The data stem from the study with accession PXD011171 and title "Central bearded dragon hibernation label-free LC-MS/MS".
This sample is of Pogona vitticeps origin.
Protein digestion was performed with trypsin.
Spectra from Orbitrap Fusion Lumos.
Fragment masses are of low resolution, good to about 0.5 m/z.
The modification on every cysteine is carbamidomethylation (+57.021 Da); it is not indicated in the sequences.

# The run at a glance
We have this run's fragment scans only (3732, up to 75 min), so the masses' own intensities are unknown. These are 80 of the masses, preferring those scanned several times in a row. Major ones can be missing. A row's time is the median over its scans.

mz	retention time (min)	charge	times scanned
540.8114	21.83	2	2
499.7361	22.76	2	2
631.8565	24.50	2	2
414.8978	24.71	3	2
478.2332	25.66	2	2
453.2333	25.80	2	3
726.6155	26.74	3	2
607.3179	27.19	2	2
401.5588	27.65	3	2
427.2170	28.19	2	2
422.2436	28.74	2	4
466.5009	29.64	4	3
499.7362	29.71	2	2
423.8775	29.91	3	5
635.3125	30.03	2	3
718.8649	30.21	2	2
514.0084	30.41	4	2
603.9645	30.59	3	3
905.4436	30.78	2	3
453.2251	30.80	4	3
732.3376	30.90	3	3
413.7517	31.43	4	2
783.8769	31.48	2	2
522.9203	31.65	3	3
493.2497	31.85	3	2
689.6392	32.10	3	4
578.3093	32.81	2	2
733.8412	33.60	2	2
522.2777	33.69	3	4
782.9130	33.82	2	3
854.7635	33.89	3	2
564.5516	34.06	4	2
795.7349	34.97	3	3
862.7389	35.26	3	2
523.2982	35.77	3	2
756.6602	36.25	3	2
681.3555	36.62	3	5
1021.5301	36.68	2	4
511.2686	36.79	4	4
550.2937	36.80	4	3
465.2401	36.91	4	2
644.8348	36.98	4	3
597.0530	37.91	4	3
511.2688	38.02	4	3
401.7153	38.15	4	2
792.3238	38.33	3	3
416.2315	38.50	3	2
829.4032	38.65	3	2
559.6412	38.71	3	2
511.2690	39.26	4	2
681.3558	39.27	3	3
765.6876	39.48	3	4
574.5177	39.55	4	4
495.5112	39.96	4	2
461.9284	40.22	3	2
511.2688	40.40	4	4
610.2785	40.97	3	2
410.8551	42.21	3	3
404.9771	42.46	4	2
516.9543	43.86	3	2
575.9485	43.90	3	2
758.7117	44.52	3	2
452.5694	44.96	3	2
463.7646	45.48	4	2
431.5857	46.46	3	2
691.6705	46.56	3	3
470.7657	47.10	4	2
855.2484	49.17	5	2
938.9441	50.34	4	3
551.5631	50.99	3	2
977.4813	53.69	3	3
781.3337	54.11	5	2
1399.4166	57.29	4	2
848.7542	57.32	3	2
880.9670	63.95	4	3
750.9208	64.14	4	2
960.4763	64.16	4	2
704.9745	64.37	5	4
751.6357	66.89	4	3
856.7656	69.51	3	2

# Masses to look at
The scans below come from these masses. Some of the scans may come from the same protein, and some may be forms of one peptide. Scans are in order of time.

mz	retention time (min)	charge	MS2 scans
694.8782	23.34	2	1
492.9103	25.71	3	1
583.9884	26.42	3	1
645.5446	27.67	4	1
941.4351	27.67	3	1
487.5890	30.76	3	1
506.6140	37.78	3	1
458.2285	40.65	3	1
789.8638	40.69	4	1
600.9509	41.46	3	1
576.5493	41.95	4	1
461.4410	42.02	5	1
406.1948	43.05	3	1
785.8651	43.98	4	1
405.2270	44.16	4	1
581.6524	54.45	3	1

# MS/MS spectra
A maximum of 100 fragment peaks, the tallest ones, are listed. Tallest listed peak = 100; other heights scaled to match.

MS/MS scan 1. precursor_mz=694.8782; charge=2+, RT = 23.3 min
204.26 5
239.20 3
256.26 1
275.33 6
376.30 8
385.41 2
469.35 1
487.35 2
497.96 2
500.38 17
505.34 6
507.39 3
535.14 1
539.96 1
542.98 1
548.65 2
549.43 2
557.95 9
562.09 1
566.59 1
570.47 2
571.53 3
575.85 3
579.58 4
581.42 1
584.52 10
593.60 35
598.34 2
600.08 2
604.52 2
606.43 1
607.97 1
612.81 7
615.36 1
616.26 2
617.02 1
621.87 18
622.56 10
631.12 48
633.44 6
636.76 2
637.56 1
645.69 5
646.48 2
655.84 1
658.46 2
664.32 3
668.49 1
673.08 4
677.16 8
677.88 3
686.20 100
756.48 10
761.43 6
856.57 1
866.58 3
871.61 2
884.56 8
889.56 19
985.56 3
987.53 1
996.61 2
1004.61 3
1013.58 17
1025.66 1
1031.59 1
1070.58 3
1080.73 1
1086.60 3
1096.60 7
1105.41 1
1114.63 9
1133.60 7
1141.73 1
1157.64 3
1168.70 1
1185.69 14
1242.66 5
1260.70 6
Matched peaks: -
Best candidate: no confident match

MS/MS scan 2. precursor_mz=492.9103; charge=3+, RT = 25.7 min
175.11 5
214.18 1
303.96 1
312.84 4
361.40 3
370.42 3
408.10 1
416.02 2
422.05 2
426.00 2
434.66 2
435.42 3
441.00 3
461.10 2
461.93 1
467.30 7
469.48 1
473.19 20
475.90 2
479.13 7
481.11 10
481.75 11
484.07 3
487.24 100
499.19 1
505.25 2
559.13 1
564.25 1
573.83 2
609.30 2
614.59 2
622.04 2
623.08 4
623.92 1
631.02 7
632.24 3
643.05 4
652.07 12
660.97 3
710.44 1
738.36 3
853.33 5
Matched peaks: -
Best candidate: no peptide assigned

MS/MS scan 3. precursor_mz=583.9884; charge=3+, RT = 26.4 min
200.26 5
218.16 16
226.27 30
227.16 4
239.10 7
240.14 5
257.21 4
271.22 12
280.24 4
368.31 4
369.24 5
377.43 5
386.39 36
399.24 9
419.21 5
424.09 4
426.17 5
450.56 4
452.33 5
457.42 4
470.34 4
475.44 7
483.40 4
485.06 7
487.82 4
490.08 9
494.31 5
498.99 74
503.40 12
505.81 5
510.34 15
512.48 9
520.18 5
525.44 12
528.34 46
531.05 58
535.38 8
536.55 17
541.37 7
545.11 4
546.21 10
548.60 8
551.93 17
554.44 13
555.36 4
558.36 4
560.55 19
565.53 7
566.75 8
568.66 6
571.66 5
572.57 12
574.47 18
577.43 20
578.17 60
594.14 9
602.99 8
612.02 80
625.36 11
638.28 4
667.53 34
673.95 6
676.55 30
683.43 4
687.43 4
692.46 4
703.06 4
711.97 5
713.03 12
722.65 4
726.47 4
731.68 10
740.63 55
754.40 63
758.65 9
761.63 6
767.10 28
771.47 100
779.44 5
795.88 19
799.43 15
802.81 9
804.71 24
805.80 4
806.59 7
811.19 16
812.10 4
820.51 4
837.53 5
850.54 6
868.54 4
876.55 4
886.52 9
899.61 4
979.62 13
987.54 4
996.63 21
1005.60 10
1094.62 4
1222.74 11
Matched peaks: b7^2 (386.39), b4 (399.24), b9-18^2 or y8^2 (490.08), b9^2 (498.99), y4-17 (535.38), precursor-18^3 (578.17), y11-18^2 (667.53), y11^2 (676.55), y12^2 (711.97), y6 (754.40), b7 (771.47), b8-18 (850.54), b8 (868.54), y8 (979.62), b9 (996.63)
Best candidate: TLLARTDPKDSITYR
Estimated probability: 0.60
Lower-ranked matches: something unlisted (0.40)

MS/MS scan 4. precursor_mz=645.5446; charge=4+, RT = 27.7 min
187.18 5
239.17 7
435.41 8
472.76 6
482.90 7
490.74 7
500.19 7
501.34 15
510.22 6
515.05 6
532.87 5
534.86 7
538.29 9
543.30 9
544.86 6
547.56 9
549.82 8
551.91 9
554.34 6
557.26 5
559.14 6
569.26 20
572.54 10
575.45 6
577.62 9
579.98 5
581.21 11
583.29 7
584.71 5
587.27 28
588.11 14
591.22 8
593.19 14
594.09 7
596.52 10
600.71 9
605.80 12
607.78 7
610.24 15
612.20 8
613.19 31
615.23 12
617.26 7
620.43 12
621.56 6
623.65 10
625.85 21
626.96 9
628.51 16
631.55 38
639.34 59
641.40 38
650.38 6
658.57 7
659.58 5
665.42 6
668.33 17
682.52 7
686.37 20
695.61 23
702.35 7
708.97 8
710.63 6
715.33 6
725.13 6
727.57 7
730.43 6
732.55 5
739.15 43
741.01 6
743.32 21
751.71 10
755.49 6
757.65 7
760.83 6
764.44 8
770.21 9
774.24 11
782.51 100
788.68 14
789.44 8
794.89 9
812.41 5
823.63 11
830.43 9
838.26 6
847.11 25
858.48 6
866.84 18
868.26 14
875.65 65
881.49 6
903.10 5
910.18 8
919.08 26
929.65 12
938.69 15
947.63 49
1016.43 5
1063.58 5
Matched peaks: b2 (239.17), b5 (500.19), y5 (501.34), b6-18 (569.26), b6 (587.27), b6+i (588.11), y18^3 (613.19), y6 (615.23), y12^2 (631.55), precursor-18^4 (641.40), b7-18 (668.33), b7 (686.37), y13^2 (695.61), y7 (702.35), y14^2 (739.15), b8 (743.32), y15^2 (782.51), b16^2 (788.68), b9-18 (812.41), b9 (830.43), y16^2 (847.11), y17^2 (875.65), y18^2 (919.08), y19^2 (947.63), b11 (1016.43)
Best candidate: THSSSSVGSGESSQTRSQSSNPGEAK
Estimated probability: 0.99

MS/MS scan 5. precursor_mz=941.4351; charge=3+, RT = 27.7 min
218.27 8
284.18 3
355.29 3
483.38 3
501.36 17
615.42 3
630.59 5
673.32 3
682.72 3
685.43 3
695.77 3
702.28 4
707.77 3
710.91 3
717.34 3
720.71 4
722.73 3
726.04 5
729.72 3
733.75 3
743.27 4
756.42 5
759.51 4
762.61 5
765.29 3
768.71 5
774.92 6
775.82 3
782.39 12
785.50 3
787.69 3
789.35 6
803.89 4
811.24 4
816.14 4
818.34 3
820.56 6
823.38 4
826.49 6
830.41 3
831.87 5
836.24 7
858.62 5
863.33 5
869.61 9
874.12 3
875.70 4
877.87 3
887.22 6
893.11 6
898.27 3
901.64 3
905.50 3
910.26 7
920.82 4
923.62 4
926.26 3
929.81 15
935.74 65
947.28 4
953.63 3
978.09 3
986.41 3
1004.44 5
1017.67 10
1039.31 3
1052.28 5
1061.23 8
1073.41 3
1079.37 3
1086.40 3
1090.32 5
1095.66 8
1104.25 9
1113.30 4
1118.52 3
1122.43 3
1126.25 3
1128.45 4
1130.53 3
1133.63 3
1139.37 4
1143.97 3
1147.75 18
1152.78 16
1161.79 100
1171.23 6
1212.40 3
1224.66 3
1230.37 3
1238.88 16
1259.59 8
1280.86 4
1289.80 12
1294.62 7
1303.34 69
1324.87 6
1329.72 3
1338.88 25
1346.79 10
Against scan 4, the neutral mass is about 243.13 Da heavier. Recurring here: that scan's y5, y6 and y15^2. Moved by the same mass: that scan's b6 to 830.41 (b8 here), b7 to 929.81 (b9 here), b11 to 1259.59 (b13 here).
Matched peaks: y2 (218.27), y5-18 (483.38), y5 (501.36), y6 (615.42), y15^2 (782.39), y8 (789.35), b8 (830.41), b9 (929.81), precursor-18^3 (935.74), y10 (1004.44), b20^2 (1017.67), b12 (1130.53), b23-18^2 (1152.78), b23^2 (1161.79), b25^2 (1238.88), b13 (1259.59), b26^2 (1303.34), b27^2 (1338.88), b14 (1346.79)
Best candidate: SRTHSSSSVGSGESSQTRSQSSNPGEAK
Estimated probability: 0.99

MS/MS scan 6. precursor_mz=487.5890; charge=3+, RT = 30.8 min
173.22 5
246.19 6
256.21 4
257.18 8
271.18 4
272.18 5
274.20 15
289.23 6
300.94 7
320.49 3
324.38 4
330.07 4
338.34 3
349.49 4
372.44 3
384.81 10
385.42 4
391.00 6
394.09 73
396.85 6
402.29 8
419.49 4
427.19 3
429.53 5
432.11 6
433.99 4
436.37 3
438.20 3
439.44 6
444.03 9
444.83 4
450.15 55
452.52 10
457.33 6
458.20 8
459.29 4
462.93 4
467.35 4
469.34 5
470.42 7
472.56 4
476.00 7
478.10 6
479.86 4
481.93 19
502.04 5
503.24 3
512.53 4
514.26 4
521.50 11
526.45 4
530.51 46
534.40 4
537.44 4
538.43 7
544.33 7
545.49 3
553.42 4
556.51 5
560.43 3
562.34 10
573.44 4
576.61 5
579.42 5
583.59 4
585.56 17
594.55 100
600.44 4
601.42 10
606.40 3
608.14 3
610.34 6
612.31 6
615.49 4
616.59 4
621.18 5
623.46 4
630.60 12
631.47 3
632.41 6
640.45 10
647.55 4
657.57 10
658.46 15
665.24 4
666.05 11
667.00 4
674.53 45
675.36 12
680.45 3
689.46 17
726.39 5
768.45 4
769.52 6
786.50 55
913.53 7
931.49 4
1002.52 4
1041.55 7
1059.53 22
Matched peaks: a2 (246.19), b2 (274.20), y7-18^2 (384.81), y7^2 (394.09), b3 (402.29), precursor-18^3 (481.93), y10-18^2 (521.50), y10^2 (530.51), y11-18^2 (585.56), y11^2 (594.55), y5 (632.41), y12^2 (674.53), y6 (689.46), y7 (786.50), y9 (1002.52), y10 (1059.53)
Best candidate: LCKGSEPGSRIEK
Estimated probability: 0.99

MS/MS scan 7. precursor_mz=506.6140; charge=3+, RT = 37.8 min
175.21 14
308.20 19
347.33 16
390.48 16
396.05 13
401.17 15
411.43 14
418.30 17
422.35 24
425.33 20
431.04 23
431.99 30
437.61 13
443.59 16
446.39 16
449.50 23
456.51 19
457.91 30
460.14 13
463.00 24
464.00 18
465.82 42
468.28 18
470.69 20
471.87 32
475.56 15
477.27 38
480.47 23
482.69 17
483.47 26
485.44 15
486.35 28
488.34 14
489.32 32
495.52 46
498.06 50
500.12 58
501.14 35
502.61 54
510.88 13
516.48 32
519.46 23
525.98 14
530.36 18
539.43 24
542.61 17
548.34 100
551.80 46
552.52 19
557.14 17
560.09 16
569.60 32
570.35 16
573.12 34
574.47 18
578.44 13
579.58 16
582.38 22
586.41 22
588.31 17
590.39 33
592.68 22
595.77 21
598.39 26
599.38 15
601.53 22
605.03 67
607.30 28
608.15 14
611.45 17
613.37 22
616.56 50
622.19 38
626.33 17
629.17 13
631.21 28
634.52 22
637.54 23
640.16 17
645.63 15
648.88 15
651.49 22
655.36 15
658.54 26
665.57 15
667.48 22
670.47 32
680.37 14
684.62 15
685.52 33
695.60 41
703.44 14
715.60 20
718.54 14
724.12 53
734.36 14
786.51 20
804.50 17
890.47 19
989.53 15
Matched peaks: y1 (175.21), y9^2 (495.52), b11^2 (500.12), y4 (519.46), y10^2 (551.80), b7 (586.41), y5 (590.39), y11^2 (616.56), b13^2 (629.17), y13^2 (695.60), y6 (703.44), y14^2 (724.12), y7 (804.50), y9 (989.53)
Best candidate: AGGTEIGKTLAEKSR
Estimated probability: 0.99

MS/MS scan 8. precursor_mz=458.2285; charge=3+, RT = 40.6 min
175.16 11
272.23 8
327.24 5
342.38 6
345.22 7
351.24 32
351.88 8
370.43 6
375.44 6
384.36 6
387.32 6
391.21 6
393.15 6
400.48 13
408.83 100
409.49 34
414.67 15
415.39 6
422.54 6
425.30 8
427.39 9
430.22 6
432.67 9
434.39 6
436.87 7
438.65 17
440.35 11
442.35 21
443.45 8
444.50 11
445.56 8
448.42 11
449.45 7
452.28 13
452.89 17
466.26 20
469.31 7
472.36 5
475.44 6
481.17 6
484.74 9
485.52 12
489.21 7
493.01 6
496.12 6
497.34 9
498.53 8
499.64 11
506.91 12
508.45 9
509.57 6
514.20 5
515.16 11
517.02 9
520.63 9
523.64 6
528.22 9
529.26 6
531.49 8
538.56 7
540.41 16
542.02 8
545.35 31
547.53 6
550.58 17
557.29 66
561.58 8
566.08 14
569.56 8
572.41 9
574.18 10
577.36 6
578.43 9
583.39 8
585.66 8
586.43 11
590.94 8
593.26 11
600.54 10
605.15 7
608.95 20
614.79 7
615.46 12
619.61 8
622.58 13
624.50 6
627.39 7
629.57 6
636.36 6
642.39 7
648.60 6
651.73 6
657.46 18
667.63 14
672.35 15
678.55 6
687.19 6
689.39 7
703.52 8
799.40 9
Matched peaks: y1 (175.16), b3 (327.24), y5^2 (351.24), y6^2 (408.83), b7^2 (414.67), b4-17 (425.30), b4 (442.35), b4+i (443.45), y3 (448.42), precursor-18^3 (452.28), y7^2 (466.26), b9^2 (506.91), y4 (545.35), b5 (557.29), y10^2 (608.95), b6 (672.35)
Best candidate: RGLDDDRPSWR
Estimated probability: 0.99

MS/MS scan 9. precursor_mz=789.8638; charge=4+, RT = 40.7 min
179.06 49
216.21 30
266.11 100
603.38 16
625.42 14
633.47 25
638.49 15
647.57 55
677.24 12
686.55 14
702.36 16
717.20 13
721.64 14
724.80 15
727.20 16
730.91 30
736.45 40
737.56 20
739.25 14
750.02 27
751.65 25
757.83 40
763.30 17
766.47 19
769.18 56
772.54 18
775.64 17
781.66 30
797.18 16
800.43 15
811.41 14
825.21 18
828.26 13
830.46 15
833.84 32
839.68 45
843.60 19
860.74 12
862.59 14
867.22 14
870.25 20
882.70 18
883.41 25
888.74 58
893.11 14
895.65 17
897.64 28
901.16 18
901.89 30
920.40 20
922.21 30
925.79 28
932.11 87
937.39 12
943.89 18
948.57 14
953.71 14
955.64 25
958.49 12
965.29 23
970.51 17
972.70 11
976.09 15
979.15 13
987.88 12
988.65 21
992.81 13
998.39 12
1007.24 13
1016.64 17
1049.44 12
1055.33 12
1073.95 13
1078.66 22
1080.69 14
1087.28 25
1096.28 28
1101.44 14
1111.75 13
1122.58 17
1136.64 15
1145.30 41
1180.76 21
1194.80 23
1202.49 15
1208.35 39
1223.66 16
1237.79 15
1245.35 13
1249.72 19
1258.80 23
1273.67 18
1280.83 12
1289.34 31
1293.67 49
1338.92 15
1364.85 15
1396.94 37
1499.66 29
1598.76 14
Matched peaks: y1 (179.06), b2 (216.21), y2 (266.11), b13^2 (647.57), y23^3 (833.84), b25^3 (839.68), y7 (870.25), b26^3 or b18^2 (888.74), b20^2 (1016.64), b12 (1180.76), b24^2 (1208.35), b25^2 (1258.80), b13 (1293.67), b27^2 (1396.94)
Best candidate: SQSSNPGEAKHGIPEAADVRGTPQTM(ox)EVSC
Estimated probability: 0.99

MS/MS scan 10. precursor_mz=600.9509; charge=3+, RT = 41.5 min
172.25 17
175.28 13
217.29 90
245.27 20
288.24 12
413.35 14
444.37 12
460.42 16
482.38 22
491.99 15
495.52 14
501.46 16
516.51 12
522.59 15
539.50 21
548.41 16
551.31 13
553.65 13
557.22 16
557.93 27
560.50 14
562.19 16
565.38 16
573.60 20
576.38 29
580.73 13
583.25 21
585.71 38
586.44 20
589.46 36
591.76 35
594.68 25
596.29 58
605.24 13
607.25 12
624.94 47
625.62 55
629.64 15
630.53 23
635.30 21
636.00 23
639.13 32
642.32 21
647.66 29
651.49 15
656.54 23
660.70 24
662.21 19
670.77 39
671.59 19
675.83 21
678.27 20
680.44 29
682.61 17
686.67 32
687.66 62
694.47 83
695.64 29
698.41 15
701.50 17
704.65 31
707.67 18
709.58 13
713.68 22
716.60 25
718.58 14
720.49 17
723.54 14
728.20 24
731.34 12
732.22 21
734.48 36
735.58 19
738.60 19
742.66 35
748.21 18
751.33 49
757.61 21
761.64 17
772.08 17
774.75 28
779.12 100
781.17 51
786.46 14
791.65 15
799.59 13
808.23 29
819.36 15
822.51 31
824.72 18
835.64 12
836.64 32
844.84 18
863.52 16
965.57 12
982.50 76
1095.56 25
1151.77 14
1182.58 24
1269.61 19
Matched peaks: y1 (175.28), a2 (217.29), b2 (245.27), y4 (482.38), y8^2 (491.99), y9^2 (548.41), y10^2 (591.76), y11^2 (635.30), b12^2 (660.70), y12^2 (670.77), y6 (694.47), y6+i (695.64), y14^2 (779.12), b8 (819.36), y7 (822.51), y15^2 (835.64), y8 (982.50), y9 (1095.56), y10 (1182.58), y11 (1269.61)
Best candidate: MISEASSICQPDHVAR
Estimated probability: 0.99

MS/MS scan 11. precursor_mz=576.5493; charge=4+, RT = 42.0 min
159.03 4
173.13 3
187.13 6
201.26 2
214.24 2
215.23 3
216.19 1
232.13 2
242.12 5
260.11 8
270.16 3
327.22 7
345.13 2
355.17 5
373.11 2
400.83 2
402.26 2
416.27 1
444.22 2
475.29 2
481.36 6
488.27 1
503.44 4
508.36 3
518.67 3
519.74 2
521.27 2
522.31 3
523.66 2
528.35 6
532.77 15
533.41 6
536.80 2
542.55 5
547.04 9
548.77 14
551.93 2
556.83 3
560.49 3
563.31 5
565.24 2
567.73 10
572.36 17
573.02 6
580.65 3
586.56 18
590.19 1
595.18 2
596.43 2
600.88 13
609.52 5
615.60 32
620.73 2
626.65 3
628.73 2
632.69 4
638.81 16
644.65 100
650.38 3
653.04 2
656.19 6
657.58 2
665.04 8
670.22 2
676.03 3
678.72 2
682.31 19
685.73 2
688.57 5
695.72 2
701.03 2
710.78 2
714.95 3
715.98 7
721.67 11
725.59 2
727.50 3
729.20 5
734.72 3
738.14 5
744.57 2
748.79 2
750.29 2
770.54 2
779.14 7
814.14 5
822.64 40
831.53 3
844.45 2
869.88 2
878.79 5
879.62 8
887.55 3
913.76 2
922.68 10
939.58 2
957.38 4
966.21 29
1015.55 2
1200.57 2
Matched peaks: b2 (159.03), b3-18 (242.12), b3 (260.11), y3-18 (327.22), b4-18 (355.17), y4 (402.26), y5 (503.44), b6 (547.04), y15^3 (548.77), y16^3 (586.56), y11^2 (600.88), y17^3 (615.60), y18^3 or b13^2 (644.65), y12^2 (665.04), y19^3 (682.31), y13^2 (721.67), y14^2 (779.14), y15^2 (822.64), y8 (887.55), y17^2 (922.68), y18^2 (966.21)
Best candidate: TGTISSISDLQGKKSCHTGLGR
Estimated probability: 0.99

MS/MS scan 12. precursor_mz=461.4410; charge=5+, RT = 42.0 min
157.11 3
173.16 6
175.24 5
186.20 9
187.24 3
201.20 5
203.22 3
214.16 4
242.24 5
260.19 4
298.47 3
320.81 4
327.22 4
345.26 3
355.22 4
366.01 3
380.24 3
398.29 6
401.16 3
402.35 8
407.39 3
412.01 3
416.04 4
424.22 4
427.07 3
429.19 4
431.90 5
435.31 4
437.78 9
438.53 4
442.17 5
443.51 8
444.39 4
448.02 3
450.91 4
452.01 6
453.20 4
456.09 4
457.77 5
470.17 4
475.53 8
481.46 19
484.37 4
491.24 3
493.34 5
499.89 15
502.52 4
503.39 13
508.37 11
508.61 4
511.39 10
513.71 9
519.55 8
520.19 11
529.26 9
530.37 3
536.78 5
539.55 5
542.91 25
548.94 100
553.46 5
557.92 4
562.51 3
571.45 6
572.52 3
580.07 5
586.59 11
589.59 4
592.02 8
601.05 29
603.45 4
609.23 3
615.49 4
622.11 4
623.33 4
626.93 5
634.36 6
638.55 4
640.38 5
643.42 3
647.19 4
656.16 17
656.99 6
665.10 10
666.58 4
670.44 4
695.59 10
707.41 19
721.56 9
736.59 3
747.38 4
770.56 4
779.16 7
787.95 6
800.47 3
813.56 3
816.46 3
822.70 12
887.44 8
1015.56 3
Same neutral mass as scan 11, in a different charge state and at about the same time. Shared peaks include scan 11's y5, y8, y11^2, y12^2, y13^2, y15^2, y15^3 and y16^3.
Matched peaks: y1 (175.24), b3 (260.19), y4 (402.35), y13^3 (481.46), y5 (503.39), y9^2 (508.37), b6-18 (529.26), b6-18+i (530.37), y15^3 (548.94), y16^3 (586.59), y11^2 (601.05), y6 (640.38), y12-18^2 (656.16), y12^2 (665.10), y13^2 (721.56), b8 (747.38), y7 (800.47), y15^2 (822.70), y8 (887.44), y9 (1015.56)
Best candidate: TGTISSISDLQGKKSCHTGLGR
Estimated probability: 0.99

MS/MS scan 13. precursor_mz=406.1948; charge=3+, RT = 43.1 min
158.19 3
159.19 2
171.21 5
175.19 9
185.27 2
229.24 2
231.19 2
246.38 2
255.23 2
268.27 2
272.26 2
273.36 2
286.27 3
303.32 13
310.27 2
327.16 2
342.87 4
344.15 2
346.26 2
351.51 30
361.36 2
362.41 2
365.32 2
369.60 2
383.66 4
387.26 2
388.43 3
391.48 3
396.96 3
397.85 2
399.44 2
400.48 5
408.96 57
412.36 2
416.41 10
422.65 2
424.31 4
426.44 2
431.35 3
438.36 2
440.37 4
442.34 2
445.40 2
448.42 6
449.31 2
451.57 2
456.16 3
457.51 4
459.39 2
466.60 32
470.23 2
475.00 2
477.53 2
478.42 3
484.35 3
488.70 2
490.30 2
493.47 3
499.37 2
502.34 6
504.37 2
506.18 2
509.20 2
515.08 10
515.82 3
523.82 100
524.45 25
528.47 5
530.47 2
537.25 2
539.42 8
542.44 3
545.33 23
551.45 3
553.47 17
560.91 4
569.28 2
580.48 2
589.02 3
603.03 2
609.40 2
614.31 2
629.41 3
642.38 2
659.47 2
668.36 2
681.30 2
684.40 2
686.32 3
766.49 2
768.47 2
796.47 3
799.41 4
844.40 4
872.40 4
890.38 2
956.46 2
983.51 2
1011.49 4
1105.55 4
Against scan 8, this peptide measures about 156.10 Da lighter. The peaks in common include scan 8's y1, y3, y4, y5^2, y6^2 and y7^2. Shifted by that mass: that scan's b3 to 171.21 (b2 here), b4 to 286.27 (b3 here).
Matched peaks: b2 (171.21), y1 (175.19), b3 (286.27), y5^2 (351.51), y2 (361.36), y6^2 (408.96), y3 (448.42), y3+i (449.31), y7^2 (466.60), y8-18^2 (515.08), y8^2 (523.82), y4 (545.33), y9^2 (580.48)
Best candidate: GLDDDRPSWR
Estimated probability: 0.99

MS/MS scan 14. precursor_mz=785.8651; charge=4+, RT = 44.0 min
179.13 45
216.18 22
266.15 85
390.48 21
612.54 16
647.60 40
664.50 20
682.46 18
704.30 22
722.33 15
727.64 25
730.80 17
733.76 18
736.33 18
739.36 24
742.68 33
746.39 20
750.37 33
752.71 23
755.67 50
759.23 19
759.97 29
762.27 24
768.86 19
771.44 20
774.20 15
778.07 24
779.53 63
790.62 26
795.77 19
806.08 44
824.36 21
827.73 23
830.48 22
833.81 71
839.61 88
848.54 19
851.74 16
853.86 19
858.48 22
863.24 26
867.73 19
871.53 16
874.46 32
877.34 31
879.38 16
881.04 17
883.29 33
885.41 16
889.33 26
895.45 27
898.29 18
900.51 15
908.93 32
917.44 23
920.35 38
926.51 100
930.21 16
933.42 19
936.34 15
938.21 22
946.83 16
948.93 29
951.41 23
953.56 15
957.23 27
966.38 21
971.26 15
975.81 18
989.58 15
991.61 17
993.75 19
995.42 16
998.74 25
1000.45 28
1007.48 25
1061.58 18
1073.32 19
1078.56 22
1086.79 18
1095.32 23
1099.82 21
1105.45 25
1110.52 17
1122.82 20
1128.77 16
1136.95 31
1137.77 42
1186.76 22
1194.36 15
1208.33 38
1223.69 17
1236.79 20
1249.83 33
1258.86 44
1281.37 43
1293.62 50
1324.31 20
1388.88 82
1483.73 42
Compared with scan 9, this peptide measures about 15.99 Da lighter. Shared peaks include that scan's b2, b13, b13^2, b24^2, b25^2, b25^3, y1 and y2. Moved by the same mass, divided by the ion's charge: that scan's b27^2 to 1388.88.
Matched peaks: y1 (179.13), b2 (216.18), y2 (266.15), b13^2 (647.60), b24^3 (806.08), b25^3 (839.61), b9 (858.48), b26^3 (883.29), b18^2 (889.33), b27^3 (926.51), y8-18 (933.42), y8 (951.41), b22-18^2 (1086.79), b11-18 (1105.45), b24^2 (1208.33), b25-18^2 (1249.83), b25^2 (1258.86), b13 (1293.62), b26^2 (1324.31), b27^2 (1388.88)
Best candidate: SQSSNPGEAKHGIPEAADVRGTPQTMEVSC
Estimated probability: 0.99

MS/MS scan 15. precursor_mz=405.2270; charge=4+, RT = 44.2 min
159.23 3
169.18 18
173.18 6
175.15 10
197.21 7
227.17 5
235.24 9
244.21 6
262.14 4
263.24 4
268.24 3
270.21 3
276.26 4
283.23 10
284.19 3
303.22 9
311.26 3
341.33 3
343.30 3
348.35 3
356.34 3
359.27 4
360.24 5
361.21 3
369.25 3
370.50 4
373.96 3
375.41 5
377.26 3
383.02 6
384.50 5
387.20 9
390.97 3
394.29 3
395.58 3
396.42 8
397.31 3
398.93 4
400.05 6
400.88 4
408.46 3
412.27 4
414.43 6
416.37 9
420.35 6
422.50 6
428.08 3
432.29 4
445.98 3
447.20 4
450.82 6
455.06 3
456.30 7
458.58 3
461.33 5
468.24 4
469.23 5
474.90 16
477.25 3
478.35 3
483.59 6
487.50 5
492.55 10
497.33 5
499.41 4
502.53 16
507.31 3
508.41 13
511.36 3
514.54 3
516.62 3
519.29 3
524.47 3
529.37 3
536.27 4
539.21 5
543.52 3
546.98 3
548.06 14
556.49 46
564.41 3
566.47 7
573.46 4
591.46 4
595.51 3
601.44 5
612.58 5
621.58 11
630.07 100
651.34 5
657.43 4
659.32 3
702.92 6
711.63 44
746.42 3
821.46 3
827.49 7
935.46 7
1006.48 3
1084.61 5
Matched peaks: a2 (169.18), y1 (175.15), b2 (197.21), y2 (303.22), b3 (360.24), b6-18^2 (387.20), y3 (416.37), y11^3 (474.90), y8^2 (492.55), b4 (507.31), y9^2 (556.49), y5 (601.44), y10^2 (630.07), y11^2 (711.63), y7 (827.49)
Best candidate: PVYFQRPENALKR
Estimated probability: 0.99

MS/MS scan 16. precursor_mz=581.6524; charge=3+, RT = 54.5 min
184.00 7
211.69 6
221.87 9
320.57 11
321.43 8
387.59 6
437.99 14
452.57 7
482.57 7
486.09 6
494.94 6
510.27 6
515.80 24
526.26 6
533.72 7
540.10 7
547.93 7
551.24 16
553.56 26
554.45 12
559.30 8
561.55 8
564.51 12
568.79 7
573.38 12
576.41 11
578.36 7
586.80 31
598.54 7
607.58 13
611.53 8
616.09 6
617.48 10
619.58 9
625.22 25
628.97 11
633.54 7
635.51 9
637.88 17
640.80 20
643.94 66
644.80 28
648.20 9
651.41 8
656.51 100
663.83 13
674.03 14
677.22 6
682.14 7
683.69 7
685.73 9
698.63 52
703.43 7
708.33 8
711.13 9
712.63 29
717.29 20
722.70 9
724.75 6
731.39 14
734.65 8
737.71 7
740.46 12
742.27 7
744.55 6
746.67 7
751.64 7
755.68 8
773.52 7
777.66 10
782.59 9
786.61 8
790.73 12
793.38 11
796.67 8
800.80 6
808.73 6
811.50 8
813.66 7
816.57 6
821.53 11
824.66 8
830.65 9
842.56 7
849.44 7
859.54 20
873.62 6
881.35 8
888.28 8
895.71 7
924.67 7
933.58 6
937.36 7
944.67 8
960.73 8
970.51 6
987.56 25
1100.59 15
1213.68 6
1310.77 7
Matched peaks: y11^3 (437.99), y9^2 (551.24), y10^2 (607.58), y12^2 (712.63), y14^2 (790.73), y7 (859.54), y8 (987.56), y9 (1100.59), y10 (1213.68), y11 (1310.77)
Best candidate: YGVLPLIQSQEKPDR
Estimated probability: 0.98

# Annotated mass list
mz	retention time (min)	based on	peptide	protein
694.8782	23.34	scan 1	unassigned	-
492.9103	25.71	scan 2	unassigned	-
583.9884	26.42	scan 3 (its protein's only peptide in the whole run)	TLLARTDPKDSITYR (uncertain)	Cytochrome P450 4B1-like (A0A6J0UR60), if the peptide is right (rests on one peptide)
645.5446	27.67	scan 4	THSSSSVGSGESSQTRSQSSNPGEAK	NDRG3
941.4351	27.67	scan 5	SRTHSSSSVGSGESSQTRSQSSNPGEAK	NDRG3
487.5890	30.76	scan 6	LCKGSEPGSRIEK	Serotransferrin (A0A6J0T3Z2)
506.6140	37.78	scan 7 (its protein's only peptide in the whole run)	AGGTEIGKTLAEKSR	ZRANB2 (rests on one peptide)
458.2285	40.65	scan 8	RGLDDDRPSWR	EIF3A
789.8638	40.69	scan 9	SQSSNPGEAKHGIPEAADVRGTPQTM(ox)EVSC	NDRG3
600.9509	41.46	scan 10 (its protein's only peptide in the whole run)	MISEASSICQPDHVAR	KDSR (rests on one peptide)
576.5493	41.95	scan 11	TGTISSISDLQGKKSCHTGLGR	Serotransferrin (A0A6J0T3Z2)
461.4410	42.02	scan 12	TGTISSISDLQGKKSCHTGLGR	Serotransferrin (A0A6J0T3Z2)
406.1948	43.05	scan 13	GLDDDRPSWR	EIF3A
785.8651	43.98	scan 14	SQSSNPGEAKHGIPEAADVRGTPQTMEVSC	NDRG3
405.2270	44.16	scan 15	PVYFQRPENALKR	EIF3A
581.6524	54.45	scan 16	YGVLPLIQSQEKPDR	DARS1

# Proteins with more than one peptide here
- Scans 4, 5, 9 and 14: 3 peptides of Protein NDRG3 isoform X1 (NDRG3, A0A6J0ST60). These scans cover residues 340-387 of its 387 residues.
- Scans 6, 11 and 12: 2 peptides of Serotransferrin (TF, A0A6J0T3Z2). These scans cover residues 115-136 and 515-527 of its 702 residues.
- Scans 8, 13 and 15: 3 peptides of Eukaryotic translation initiation factor 3 subunit A (EIF3A, A0ABM5G1Q7). These scans cover residues 2-14 and 1069-1079 of its 1446 residues.